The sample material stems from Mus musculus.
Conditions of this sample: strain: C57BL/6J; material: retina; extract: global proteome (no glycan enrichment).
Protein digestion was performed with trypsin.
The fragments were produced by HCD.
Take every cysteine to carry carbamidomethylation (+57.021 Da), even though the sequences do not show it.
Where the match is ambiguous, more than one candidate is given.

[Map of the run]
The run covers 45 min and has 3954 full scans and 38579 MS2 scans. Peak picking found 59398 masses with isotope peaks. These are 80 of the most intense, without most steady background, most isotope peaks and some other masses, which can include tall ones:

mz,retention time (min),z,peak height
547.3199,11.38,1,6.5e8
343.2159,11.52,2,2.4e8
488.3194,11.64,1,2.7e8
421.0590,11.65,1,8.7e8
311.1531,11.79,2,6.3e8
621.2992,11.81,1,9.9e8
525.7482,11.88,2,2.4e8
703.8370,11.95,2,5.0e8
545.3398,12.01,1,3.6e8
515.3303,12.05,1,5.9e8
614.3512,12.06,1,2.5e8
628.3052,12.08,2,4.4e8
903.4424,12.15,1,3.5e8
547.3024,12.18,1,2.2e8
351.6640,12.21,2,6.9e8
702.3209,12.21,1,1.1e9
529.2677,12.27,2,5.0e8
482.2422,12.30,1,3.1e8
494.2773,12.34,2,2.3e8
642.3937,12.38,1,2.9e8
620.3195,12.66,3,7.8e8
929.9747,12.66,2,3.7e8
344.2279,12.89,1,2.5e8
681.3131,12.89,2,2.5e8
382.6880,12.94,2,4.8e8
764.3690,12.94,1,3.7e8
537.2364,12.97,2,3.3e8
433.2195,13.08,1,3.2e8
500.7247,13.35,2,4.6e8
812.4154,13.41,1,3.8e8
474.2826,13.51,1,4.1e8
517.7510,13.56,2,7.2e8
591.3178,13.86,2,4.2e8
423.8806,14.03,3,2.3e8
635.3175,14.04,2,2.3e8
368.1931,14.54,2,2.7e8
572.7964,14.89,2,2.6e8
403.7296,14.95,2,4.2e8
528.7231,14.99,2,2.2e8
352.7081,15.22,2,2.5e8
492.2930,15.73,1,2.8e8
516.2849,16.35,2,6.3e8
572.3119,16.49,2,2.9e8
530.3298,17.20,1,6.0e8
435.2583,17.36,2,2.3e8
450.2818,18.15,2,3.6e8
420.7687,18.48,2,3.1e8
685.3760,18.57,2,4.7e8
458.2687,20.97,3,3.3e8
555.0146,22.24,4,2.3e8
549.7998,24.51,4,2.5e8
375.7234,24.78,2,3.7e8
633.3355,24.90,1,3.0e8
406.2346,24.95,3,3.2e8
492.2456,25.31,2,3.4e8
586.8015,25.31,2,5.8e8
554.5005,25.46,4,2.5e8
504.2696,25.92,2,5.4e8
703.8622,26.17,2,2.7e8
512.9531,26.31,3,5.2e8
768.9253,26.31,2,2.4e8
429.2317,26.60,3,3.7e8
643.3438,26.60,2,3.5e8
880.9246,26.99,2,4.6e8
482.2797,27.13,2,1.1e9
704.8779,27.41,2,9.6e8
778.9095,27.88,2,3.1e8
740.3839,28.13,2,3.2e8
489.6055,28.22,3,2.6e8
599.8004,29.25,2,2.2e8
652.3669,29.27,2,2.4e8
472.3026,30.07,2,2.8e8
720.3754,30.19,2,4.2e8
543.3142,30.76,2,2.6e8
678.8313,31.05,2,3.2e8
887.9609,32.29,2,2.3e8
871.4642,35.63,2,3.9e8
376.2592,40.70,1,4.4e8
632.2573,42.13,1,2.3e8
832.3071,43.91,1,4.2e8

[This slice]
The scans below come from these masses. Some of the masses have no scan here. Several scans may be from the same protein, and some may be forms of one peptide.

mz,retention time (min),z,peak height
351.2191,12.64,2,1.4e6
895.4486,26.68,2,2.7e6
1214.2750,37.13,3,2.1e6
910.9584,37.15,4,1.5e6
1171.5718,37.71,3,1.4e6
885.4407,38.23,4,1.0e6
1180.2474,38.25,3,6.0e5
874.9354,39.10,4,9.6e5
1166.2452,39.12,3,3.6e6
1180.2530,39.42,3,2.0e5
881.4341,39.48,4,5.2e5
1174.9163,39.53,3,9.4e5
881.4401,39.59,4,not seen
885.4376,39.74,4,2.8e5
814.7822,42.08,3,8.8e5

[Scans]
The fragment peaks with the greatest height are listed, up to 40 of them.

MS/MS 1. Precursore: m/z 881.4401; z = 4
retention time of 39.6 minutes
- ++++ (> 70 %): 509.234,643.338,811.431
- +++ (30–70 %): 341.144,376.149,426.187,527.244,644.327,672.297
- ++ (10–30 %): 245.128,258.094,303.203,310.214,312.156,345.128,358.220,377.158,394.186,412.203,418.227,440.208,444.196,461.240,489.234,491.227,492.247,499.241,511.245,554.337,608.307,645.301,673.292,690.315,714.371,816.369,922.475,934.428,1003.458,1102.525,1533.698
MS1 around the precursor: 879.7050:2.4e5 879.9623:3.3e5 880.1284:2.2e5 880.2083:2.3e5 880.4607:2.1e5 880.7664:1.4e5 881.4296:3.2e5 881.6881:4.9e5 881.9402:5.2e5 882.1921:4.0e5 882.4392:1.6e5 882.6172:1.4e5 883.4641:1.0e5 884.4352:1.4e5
Best hit: [Delta:H(2)C(2)]-LGDNTYPFLLTFPDYLPCSVMLQPAPQDVGK
P(correct): 40%
From: S-arrestin (Sag, P20443), if the peptide is right
Ion assignments: b5-H2O (509.23); y8 (811.43); y6 (643.34); b6-H2O (672.30); int(PDY) (376.15); b5 (527.24); int(PQD) (341.14); b6 (690.32); b6-NH3 (673.29); y9-NH3 (922.48); int(PF) (245.13); b8 (934.43); y9-H2O^2 (461.24); y7 (714.37); y4 (418.23); int(PDYL) (489.23); y3 (303.20); b3 (312.16)

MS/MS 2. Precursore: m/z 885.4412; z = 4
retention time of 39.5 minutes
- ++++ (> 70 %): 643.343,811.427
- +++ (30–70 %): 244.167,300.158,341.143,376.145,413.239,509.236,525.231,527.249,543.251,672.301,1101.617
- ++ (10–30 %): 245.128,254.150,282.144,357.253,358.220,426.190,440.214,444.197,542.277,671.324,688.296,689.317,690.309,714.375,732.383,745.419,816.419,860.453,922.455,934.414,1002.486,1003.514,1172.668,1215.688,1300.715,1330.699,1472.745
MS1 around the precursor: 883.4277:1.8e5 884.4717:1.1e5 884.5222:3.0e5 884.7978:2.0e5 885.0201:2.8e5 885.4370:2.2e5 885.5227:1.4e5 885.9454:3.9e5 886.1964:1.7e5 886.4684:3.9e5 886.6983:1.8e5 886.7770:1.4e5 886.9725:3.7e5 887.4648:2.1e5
Best hit: [Delta:H(2)C(2)]-LGDNTYPFLLTFPDYLPCSVM[Oxidation]LQPAPQDVGK
P(correct): 40%
From: S-arrestin (Sag, P20443), if the peptide is right
Ion assignments: y8 (811.43); y6 (643.34); b5-H2O (509.24); int(PQD) (341.14); b6-H2O (672.30); b5 (527.25); b4 (426.19); int(PQDV) (440.21); y9-NH3 (922.46); b6 (690.31); y7 (714.38); b8 (934.41)

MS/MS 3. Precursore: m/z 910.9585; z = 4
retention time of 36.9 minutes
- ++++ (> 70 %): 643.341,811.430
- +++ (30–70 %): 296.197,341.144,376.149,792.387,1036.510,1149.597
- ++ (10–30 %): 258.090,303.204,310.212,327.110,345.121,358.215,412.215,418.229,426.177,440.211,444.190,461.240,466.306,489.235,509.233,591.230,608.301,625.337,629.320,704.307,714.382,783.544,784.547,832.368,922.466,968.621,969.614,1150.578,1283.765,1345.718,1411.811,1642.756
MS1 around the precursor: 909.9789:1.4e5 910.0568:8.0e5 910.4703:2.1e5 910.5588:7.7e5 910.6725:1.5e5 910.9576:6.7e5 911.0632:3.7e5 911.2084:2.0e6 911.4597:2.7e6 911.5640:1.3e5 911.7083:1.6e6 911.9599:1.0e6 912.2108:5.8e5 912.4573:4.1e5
Best hit: KLGDNTYPFLLTFPDYLPCSVM[Oxidation]LQPAPQDVGK
P(correct): 90%
From: S-arrestin (Sag, P20443)
Ion assignments: y8 (811.43); y6 (643.34); int(PDY) (376.15); b9 (1036.51); b7 (792.39); int(PQD) (341.14); b10 (1149.60); y9-NH3 (922.47); y9-H2O^2 (461.24); int(PQDV) (440.21); int(PAPQDV) (608.30); int(PCSVM[Oxidation]) (591.23); int(PDYL) (489.24); int(PFL) (358.22); y4 (418.23); int(PAPQD) (509.23); b12-H2O (1345.72); int(PC) (258.09); int(PCSV) (444.19); y3 (303.20); y7 (714.38); int(PCSVM[Oxidation]L) (704.31); b6 (629.32); int(PCS-H2O) (327.11); int(PCS) (345.12)

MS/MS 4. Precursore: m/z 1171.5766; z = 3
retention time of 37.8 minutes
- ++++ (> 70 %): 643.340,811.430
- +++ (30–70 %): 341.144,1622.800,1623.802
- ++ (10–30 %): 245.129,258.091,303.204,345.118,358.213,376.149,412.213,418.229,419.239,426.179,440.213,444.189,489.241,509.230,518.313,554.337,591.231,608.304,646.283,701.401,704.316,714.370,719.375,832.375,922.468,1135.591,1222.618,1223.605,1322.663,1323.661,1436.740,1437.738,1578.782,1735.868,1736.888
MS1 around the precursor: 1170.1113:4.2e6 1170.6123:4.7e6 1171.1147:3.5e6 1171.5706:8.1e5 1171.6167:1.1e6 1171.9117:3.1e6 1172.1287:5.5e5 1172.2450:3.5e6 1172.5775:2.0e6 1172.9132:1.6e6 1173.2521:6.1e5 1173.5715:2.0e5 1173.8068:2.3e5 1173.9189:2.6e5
Relative to scan 3, the neutral mass is about 128.10 Da lighter. The peaks in common include that scan's y3, y4, y6 and y8.
Best hit: LGDNTYPFLLTFPDYLPCSVM[Oxidation]LQPAPQDVGK
P(correct): 60%
From: S-arrestin (Sag, P20443), if the peptide is right
Ion assignments: y6 (643.34); y8 (811.43); int(PQD) (341.14); int(PDY) (376.15); int(PFL) (358.21); y9-NH3 (922.47); int(PQDV) (440.21); int(PAPQDV) (608.30); y4 (418.23); int(PCSV) (444.19); b6-H2O (646.28); y3 (303.20)

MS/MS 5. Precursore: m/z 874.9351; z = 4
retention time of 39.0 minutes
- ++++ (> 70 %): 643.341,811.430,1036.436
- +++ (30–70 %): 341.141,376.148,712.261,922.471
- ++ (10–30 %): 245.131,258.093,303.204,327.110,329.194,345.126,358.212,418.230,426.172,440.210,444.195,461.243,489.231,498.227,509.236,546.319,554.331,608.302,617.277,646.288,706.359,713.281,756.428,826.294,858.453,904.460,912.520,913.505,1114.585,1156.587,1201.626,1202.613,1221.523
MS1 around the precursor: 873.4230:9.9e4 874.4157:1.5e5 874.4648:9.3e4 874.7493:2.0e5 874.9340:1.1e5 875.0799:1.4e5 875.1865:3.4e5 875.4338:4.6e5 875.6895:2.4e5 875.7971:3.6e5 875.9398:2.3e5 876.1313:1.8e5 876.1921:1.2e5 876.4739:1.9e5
Compared with scan 3, the neutral mass is about 144.09 Da lighter. Recurring here: scan 3's y3, y4, y6 and y8.
Best hit: LGDNTYPFLLTFPDYLPCSVMLQPAPQDVGK
P(correct): 60%
From: S-arrestin (Sag, P20443), if the peptide is right
Ion assignments: y6 (643.34); y8 (811.43); int(PDY) (376.15); y9-NH3 (922.47); int(PFL) (358.21); int(TYPF) (509.24); int(PAPQDV) (608.30); y9-H2O^2 (461.24); y3 (303.20); b6-H2O (646.29); y4 (418.23); int(PDYL) (489.23)

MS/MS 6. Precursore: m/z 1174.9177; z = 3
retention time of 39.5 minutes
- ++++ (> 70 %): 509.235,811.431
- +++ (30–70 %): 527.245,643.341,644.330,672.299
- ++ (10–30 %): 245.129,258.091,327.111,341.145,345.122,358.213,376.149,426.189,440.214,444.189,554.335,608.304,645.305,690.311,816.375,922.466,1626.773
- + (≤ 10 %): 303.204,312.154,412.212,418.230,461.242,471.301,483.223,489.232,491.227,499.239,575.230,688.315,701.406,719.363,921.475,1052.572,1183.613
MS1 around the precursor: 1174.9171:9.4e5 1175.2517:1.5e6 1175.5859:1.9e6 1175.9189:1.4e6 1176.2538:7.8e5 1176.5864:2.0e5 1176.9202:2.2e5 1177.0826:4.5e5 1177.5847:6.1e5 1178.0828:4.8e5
Best hit: [Delta:H(2)C(2)]-LGDNTYPFLLTFPDYLPCSVMLQPAPQDVGK
P(correct): 40%
From: S-arrestin (Sag, P20443), if the peptide is right
Ion assignments: b5-H2O (509.24); y8 (811.43); y6 (643.34); b5 (527.25); b6-H2O (672.30); int(PQD) (341.15); int(PDY) (376.15); int(PFL) (358.21); y9-NH3 (922.47); int(PF) (245.13); int(PQDV) (440.21); int(PC) (258.09); b6 (690.31); int(PAPQDV) (608.30); int(PCSV) (444.19); int(PCS-H2O) (327.11); int(PCS) (345.12); y4 (418.23); b3 (312.15); int(PCSVM) (575.23); y11 (1183.61); int(PDYL) (489.23); y3 (303.20); y10 (1052.57); y9-H2O (921.48); y9-H2O^2 (461.24); int(PCSVML) (688.32)

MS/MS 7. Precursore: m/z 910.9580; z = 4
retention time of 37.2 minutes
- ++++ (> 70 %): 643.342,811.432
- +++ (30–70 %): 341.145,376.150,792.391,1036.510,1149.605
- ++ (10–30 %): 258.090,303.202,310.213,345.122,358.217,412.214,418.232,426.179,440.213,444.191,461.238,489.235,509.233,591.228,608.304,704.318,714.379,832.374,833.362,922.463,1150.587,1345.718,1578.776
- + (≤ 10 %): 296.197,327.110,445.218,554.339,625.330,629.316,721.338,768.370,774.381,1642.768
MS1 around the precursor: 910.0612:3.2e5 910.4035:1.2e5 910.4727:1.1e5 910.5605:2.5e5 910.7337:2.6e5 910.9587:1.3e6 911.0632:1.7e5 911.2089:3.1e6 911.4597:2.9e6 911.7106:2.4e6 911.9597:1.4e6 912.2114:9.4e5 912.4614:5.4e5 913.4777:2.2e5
Same precursor as scan 3 and at about the same time. Recurring here: that scan's b7, b9, b10, y3, y4, y6, y7 and y8.
Best hit: KLGDNTYPFLLTFPDYLPCSVM[Oxidation]LQPAPQDVGK
P(correct): 90%
From: S-arrestin (Sag, P20443)
Ion assignments: y8 (811.43); y6 (643.34); int(PDY) (376.15); b9 (1036.51); b7 (792.39); int(PQD) (341.15); b10 (1149.61); int(PQDV) (440.21); int(PAPQDV) (608.30); y9-NH3 (922.46); y9-H2O^2 (461.24); int(PDYL) (489.24); int(PCSVM[Oxidation]) (591.23); y4 (418.23); int(PC) (258.09); y3 (303.20); int(PAPQD) (509.23); b12-H2O (1345.72); y7 (714.38); int(PCSV) (444.19); int(PCS) (345.12); b8^2 (445.22); y6-H2O (625.33); b7-H2O (774.38); int(PCS-H2O) (327.11)

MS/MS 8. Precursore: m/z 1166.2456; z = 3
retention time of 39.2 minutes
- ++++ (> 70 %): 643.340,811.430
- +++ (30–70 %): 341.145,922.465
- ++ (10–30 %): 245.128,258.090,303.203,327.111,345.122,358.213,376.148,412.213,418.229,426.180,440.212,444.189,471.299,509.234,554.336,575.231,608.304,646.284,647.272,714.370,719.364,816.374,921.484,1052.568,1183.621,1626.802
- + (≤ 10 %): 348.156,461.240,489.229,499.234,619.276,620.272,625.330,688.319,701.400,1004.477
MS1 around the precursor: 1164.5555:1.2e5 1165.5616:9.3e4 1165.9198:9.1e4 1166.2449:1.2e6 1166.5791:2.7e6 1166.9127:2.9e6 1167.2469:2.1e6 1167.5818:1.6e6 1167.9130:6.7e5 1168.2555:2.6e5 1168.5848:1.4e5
Relative to scan 7, the neutral mass is about 144.09 Da lighter. The peaks in common include that scan's y3, y4, y6, y7 and y8.
Best hit: LGDNTYPFLLTFPDYLPCSVMLQPAPQDVGK
P(correct): 90%
From: S-arrestin (Sag, P20443)
Ion assignments: y8 (811.43); y6 (643.34); int(PQD) (341.15); y9-NH3 (922.47); int(PCS-H2O) (327.11); int(PC) (258.09); int(PQDV) (440.21); int(PDY) (376.15); int(PFL) (358.21); int(PAPQDV) (608.30); int(PCS) (345.12); int(PCSV) (444.19); int(PF) (245.13); y4 (418.23); y15 (1626.80); int(PAPQD) (509.23); y9-H2O (921.48); y7 (714.37); int(PCSVM) (575.23); y11 (1183.62); y3 (303.20); b6-H2O (646.28); b6-NH3 (647.27); y10 (1052.57); int(PFLL) (471.30); int(PCSVML) (688.32); y6-H2O (625.33); b9-NH3 (1004.48); y9-H2O^2 (461.24)

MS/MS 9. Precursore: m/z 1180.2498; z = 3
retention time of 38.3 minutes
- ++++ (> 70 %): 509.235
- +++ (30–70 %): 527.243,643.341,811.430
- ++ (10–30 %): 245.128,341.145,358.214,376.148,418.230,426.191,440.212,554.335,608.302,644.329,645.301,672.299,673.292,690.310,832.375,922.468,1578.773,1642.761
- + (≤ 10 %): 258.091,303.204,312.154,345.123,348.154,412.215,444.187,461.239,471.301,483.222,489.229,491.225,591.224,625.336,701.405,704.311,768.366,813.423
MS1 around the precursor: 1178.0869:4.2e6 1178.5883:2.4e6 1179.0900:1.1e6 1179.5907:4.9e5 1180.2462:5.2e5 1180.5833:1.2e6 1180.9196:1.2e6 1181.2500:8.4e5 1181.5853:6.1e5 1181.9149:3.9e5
Best hit: [Delta:H(2)C(2)]-LGDNTYPFLLTFPDYLPCSVM[Oxidation]LQPAPQDVGK
P(correct): 40%
From: S-arrestin (Sag, P20443), if the peptide is right
Ion assignments: b5-H2O (509.24); y8 (811.43); y6 (643.34); b5 (527.24); b6-H2O (672.30); int(PQD) (341.15); int(PDY) (376.15); b4 (426.19); int(PFL) (358.21); int(PF) (245.13); y9-NH3 (922.47); b6-NH3 (673.29); b6 (690.31); int(PQDV) (440.21); int(PAPQDV) (608.30); y15 (1642.76); y4 (418.23); int(PC) (258.09); b3 (312.15); y3 (303.20); int(PCSVM[Oxidation]) (591.22); int(PCS) (345.12); int(PCSV) (444.19); y9-H2O^2 (461.24); int(PCSVM[Oxidation]L) (704.31); y6-H2O (625.34)

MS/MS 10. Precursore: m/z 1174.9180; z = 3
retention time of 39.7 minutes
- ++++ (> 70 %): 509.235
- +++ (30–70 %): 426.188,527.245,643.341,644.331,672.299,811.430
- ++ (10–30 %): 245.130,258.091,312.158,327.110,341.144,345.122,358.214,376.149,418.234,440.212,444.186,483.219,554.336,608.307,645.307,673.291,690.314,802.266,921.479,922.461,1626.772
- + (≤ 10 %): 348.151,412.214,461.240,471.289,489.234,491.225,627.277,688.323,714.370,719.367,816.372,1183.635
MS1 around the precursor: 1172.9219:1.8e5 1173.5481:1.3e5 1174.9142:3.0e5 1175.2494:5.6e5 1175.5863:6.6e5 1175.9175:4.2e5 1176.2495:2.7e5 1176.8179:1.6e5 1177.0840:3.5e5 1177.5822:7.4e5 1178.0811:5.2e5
Best hit: [Delta:H(2)C(2)]-LGDNTYPFLLTFPDYLPCSVMLQPAPQDVGK
P(correct): 40%
From: S-arrestin (Sag, P20443), if the peptide is right
Ion assignments: b5-H2O (509.24); y8 (811.43); y6 (643.34); b5 (527.25); b6-H2O (672.30); int(PQD) (341.14); int(PDY) (376.15); y9-NH3 (922.46); int(PFL) (358.21); int(PF) (245.13); b6 (690.31); int(PC) (258.09); b6-NH3 (673.29); y15 (1626.77); int(PQDV) (440.21); int(PAPQDV) (608.31); int(PCS-H2O) (327.11); b3 (312.16); int(PCS) (345.12); y4 (418.23); y9-H2O (921.48); int(PDYL) (489.23); y7 (714.37); y11 (1183.64); y9-H2O^2 (461.24)

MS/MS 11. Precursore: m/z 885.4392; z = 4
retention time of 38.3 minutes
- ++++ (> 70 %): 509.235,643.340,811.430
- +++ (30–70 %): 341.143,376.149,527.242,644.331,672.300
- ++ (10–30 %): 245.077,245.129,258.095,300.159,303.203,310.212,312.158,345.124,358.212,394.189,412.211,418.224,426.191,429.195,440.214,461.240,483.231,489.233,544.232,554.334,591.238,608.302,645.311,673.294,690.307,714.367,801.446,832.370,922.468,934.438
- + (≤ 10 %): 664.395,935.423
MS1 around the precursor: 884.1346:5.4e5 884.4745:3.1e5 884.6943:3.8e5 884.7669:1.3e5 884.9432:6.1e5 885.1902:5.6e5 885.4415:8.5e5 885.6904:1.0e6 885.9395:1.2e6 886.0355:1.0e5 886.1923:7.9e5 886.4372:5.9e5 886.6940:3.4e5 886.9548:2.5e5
Best hit: [Delta:H(2)C(2)]-LGDNTYPFLLTFPDYLPCSVM[Oxidation]LQPAPQDVGK
P(correct): 40%
From: S-arrestin (Sag, P20443), if the peptide is right
Ion assignments: b5-H2O (509.24); y8 (811.43); y6 (643.34); b6-H2O (672.30); int(PDY) (376.15); b5 (527.24); int(PQD) (341.14); b6 (690.31); b4 (426.19); b6-NH3 (673.29); y9-NH3 (922.47); int(PF) (245.13); int(PAPQDV) (608.30); y9-H2O^2 (461.24); b8 (934.44); int(PFL) (358.21); int(PQDV) (440.21); b3 (312.16); int(PDYL) (489.23); int(PCS) (345.12); y4 (418.22); y7 (714.37); y3 (303.20)

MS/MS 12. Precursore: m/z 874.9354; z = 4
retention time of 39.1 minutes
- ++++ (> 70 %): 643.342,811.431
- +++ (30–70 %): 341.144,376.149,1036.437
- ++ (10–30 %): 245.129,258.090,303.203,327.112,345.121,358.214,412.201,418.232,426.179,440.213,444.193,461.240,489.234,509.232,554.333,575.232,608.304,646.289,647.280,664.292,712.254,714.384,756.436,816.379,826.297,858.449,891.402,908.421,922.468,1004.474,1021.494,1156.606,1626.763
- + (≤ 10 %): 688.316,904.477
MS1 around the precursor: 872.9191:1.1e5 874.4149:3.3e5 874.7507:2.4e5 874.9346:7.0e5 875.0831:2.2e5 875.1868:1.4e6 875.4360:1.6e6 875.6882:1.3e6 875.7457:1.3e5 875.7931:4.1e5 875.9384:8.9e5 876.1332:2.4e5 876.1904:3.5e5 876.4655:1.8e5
The same neutral mass as scan 8, in a different charge state and at about the same time. Shared peaks include scan 8's y3, y4, y6, y7 and y8.
Best hit: LGDNTYPFLLTFPDYLPCSVMLQPAPQDVGK
P(correct): 90%
From: S-arrestin (Sag, P20443)
Ion assignments: y8 (811.43); y6 (643.34); int(PDY) (376.15); int(PQD) (341.14); y9-NH3 (922.47); int(PQDV) (440.21); int(PC) (258.09); int(PCSV) (444.19); int(PFL) (358.21); y4 (418.23); int(PF) (245.13); int(PCS-H2O) (327.11); int(PAPQDV) (608.30); int(PCS) (345.12); b8 (908.42); b6-H2O (646.29); y3 (303.20); int(PDYL) (489.23); int(PAPQD) (509.23); y9-H2O^2 (461.24); y7 (714.38); b6 (664.29); b8-NH3 (891.40); int(PCSVM) (575.23); b9-NH3 (1004.47); b9 (1021.49); int(PCSVML) (688.32)

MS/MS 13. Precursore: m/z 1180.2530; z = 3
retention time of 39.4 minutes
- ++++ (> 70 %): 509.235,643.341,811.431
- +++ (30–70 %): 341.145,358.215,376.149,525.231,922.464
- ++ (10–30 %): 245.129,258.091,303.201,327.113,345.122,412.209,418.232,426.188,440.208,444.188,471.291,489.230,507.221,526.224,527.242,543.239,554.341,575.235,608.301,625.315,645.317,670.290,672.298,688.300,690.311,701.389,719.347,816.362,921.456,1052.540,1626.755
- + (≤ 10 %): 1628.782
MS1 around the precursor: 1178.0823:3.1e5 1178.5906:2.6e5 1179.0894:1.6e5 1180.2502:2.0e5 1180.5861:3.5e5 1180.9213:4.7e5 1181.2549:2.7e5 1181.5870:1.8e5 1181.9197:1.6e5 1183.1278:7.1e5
Best hit: [Delta:H(2)C(2)]-LGDNTYPFLLTFPDYLPCSVM[Oxidation]LQPAPQDVGK
P(correct): 35%
From: S-arrestin (Sag, P20443), if the peptide is right
Ion assignments: y8 (811.43); y6 (643.34); b5-H2O (509.24); int(PQD) (341.15); int(PFL) (358.22); y9-NH3 (922.46); int(PDY) (376.15); int(PF) (245.13); b5 (527.24); b6-H2O (672.30); int(PCSV) (444.19); int(PC) (258.09); int(PAPQDV) (608.30); b6 (690.31); y4 (418.23); int(PCS-H2O) (327.11); int(PCS) (345.12); y3 (303.20)

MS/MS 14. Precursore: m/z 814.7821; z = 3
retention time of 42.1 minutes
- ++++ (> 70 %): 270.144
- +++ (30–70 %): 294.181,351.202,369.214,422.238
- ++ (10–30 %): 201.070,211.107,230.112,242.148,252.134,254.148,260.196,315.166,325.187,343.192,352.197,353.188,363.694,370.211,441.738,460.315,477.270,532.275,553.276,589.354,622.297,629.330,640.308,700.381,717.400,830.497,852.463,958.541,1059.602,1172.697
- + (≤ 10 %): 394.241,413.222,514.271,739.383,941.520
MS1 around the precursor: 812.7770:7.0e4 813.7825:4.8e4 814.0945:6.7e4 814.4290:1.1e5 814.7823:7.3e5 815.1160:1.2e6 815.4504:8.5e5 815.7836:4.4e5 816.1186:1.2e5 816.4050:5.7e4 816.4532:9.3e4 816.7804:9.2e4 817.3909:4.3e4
Best hit: [Acetyl]-VQVYPPVGAMSVLTQLQESLLK
P(correct): 85%
From: S-arrestin (Sag, P20443)
Ion assignments: b2 (270.14); b3 (369.21); b3-H2O (351.20); int(PPVGA) (422.24); int(PPV) (294.18); y9 (1059.60); b2-H2O (252.13); y10 (1172.70); a2 (242.15); y7 (830.50); y4 (460.32); b4 (532.28); y5 (589.35); int(PPVGAM) (553.28); y2 (260.20); int(TQ) (230.11); int(PVGA) (325.19); b5 (629.33); int(PVG) (254.15); y6-NH3 (700.38); y8-NH3 (941.52); b4-H2O (514.27)

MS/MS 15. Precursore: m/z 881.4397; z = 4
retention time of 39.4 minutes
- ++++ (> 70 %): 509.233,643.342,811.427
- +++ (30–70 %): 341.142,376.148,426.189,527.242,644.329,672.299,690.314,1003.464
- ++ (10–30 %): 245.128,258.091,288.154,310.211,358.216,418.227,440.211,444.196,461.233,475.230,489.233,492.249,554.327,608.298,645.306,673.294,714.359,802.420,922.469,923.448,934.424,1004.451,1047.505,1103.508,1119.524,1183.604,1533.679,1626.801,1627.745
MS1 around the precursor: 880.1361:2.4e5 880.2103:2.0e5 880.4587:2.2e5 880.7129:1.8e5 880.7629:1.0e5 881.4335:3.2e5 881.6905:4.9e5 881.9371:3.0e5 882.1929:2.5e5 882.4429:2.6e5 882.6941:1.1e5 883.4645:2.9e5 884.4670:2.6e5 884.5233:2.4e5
Best hit: [Delta:H(2)C(2)]-LGDNTYPFLLTFPDYLPCSVMLQPAPQDVGK
P(correct): 40%
From: S-arrestin (Sag, P20443), if the peptide is right
Ion assignments: b5-H2O (509.23); y8 (811.43); y6 (643.34); int(PDY) (376.15); b6-H2O (672.30); b5 (527.24); b6 (690.31); b4 (426.19); int(PQD) (341.14); y9-NH3 (922.47); int(PQDV) (440.21); int(PF) (245.13); b8 (934.42); y9-H2O^2 (461.23); int(PAPQDV) (608.30); int(PDYL) (489.23); int(PC) (258.09); b9 (1047.51); y4 (418.23); y11 (1183.60); y15 (1626.80)

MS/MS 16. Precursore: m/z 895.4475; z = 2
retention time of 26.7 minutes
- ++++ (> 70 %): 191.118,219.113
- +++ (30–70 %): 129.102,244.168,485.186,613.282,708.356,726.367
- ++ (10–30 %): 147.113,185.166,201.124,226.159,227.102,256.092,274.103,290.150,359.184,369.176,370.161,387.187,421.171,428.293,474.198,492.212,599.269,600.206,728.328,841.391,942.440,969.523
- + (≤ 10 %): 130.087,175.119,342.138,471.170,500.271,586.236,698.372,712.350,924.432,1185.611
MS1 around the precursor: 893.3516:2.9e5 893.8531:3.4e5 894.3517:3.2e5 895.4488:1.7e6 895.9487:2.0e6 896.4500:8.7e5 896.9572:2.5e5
Best hit: AFASDITDPEE[Methyl]DKIPK
P(correct): 20%
Lower-ranked matches: AFASDITDPE[Methyl]EDKIPK (prob. 20%)
Localization is not certain.
From: S-arrestin (Sag, P20443), if the peptide is right
Ion assignments for the first candidate: b2 (219.11); a2 (191.12); y2 (244.17); int(PEE[Methyl]DK) (613.28); int(DPEE[Methyl]) (485.19); int(PEE[Methyl]DKI) (726.37); y1-H2O (129.10); b3 (290.15); int(PE) (227.10); int(ASD) (274.10); y8 (969.52); int(PEE[Methyl]) (370.16); int(E[Methyl]DK) (387.19); int(ASD-H2O) (256.09); y1 (147.11); b5 (492.21); int(FASD) (421.17); b5-H2O (474.20); int(E[Methyl]DK-H2O) (369.18); int(E[Methyl]DKI) (500.27); y1-NH3 (130.09); y10 (1185.61)

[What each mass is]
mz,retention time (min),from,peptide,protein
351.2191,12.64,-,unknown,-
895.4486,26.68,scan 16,AFASDITDPEE[Methyl]DKIPK (only a guess),"Sag, if the peptide is right"
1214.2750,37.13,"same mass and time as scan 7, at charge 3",KLGDNTYPFLLTFPDYLPCSVM[Oxidation]LQPAPQDVGK,Sag
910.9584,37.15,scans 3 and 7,KLGDNTYPFLLTFPDYLPCSVM[Oxidation]LQPAPQDVGK,Sag
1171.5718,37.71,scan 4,LGDNTYPFLLTFPDYLPCSVM[Oxidation]LQPAPQDVGK (uncertain),"Sag, if the peptide is right"
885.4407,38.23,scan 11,[Delta:H(2)C(2)]-LGDNTYPFLLTFPDYLPCSVM[Oxidation]LQPAPQDVGK (only a guess),"Sag, if the peptide is right"
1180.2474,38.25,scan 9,[Delta:H(2)C(2)]-LGDNTYPFLLTFPDYLPCSVM[Oxidation]LQPAPQDVGK (only a guess),"Sag, if the peptide is right"
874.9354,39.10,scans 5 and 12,LGDNTYPFLLTFPDYLPCSVMLQPAPQDVGK,Sag
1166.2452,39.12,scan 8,LGDNTYPFLLTFPDYLPCSVMLQPAPQDVGK,Sag
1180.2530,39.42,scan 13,[Delta:H(2)C(2)]-LGDNTYPFLLTFPDYLPCSVM[Oxidation]LQPAPQDVGK (only a guess),"Sag, if the peptide is right"
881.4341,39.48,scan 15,[Delta:H(2)C(2)]-LGDNTYPFLLTFPDYLPCSVMLQPAPQDVGK (only a guess),"Sag, if the peptide is right"
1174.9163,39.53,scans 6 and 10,[Delta:H(2)C(2)]-LGDNTYPFLLTFPDYLPCSVMLQPAPQDVGK (only a guess),"Sag, if the peptide is right"
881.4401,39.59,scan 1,[Delta:H(2)C(2)]-LGDNTYPFLLTFPDYLPCSVMLQPAPQDVGK (only a guess),"Sag, if the peptide is right"
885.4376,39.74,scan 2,[Delta:H(2)C(2)]-LGDNTYPFLLTFPDYLPCSVM[Oxidation]LQPAPQDVGK (only a guess),"Sag, if the peptide is right"
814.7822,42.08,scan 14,[Acetyl]-VQVYPPVGAMSVLTQLQESLLK,Sag

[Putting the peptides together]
- Scans 3, 7, 8, 12 and 14: 3 peptides of S-arrestin (Sag, P20443). These scans cover residues 89-142 of its 403 residues. Scans 1, 2, 4, 5, 6, 9, 10, 11, 13, 15 and 16 may belong here too.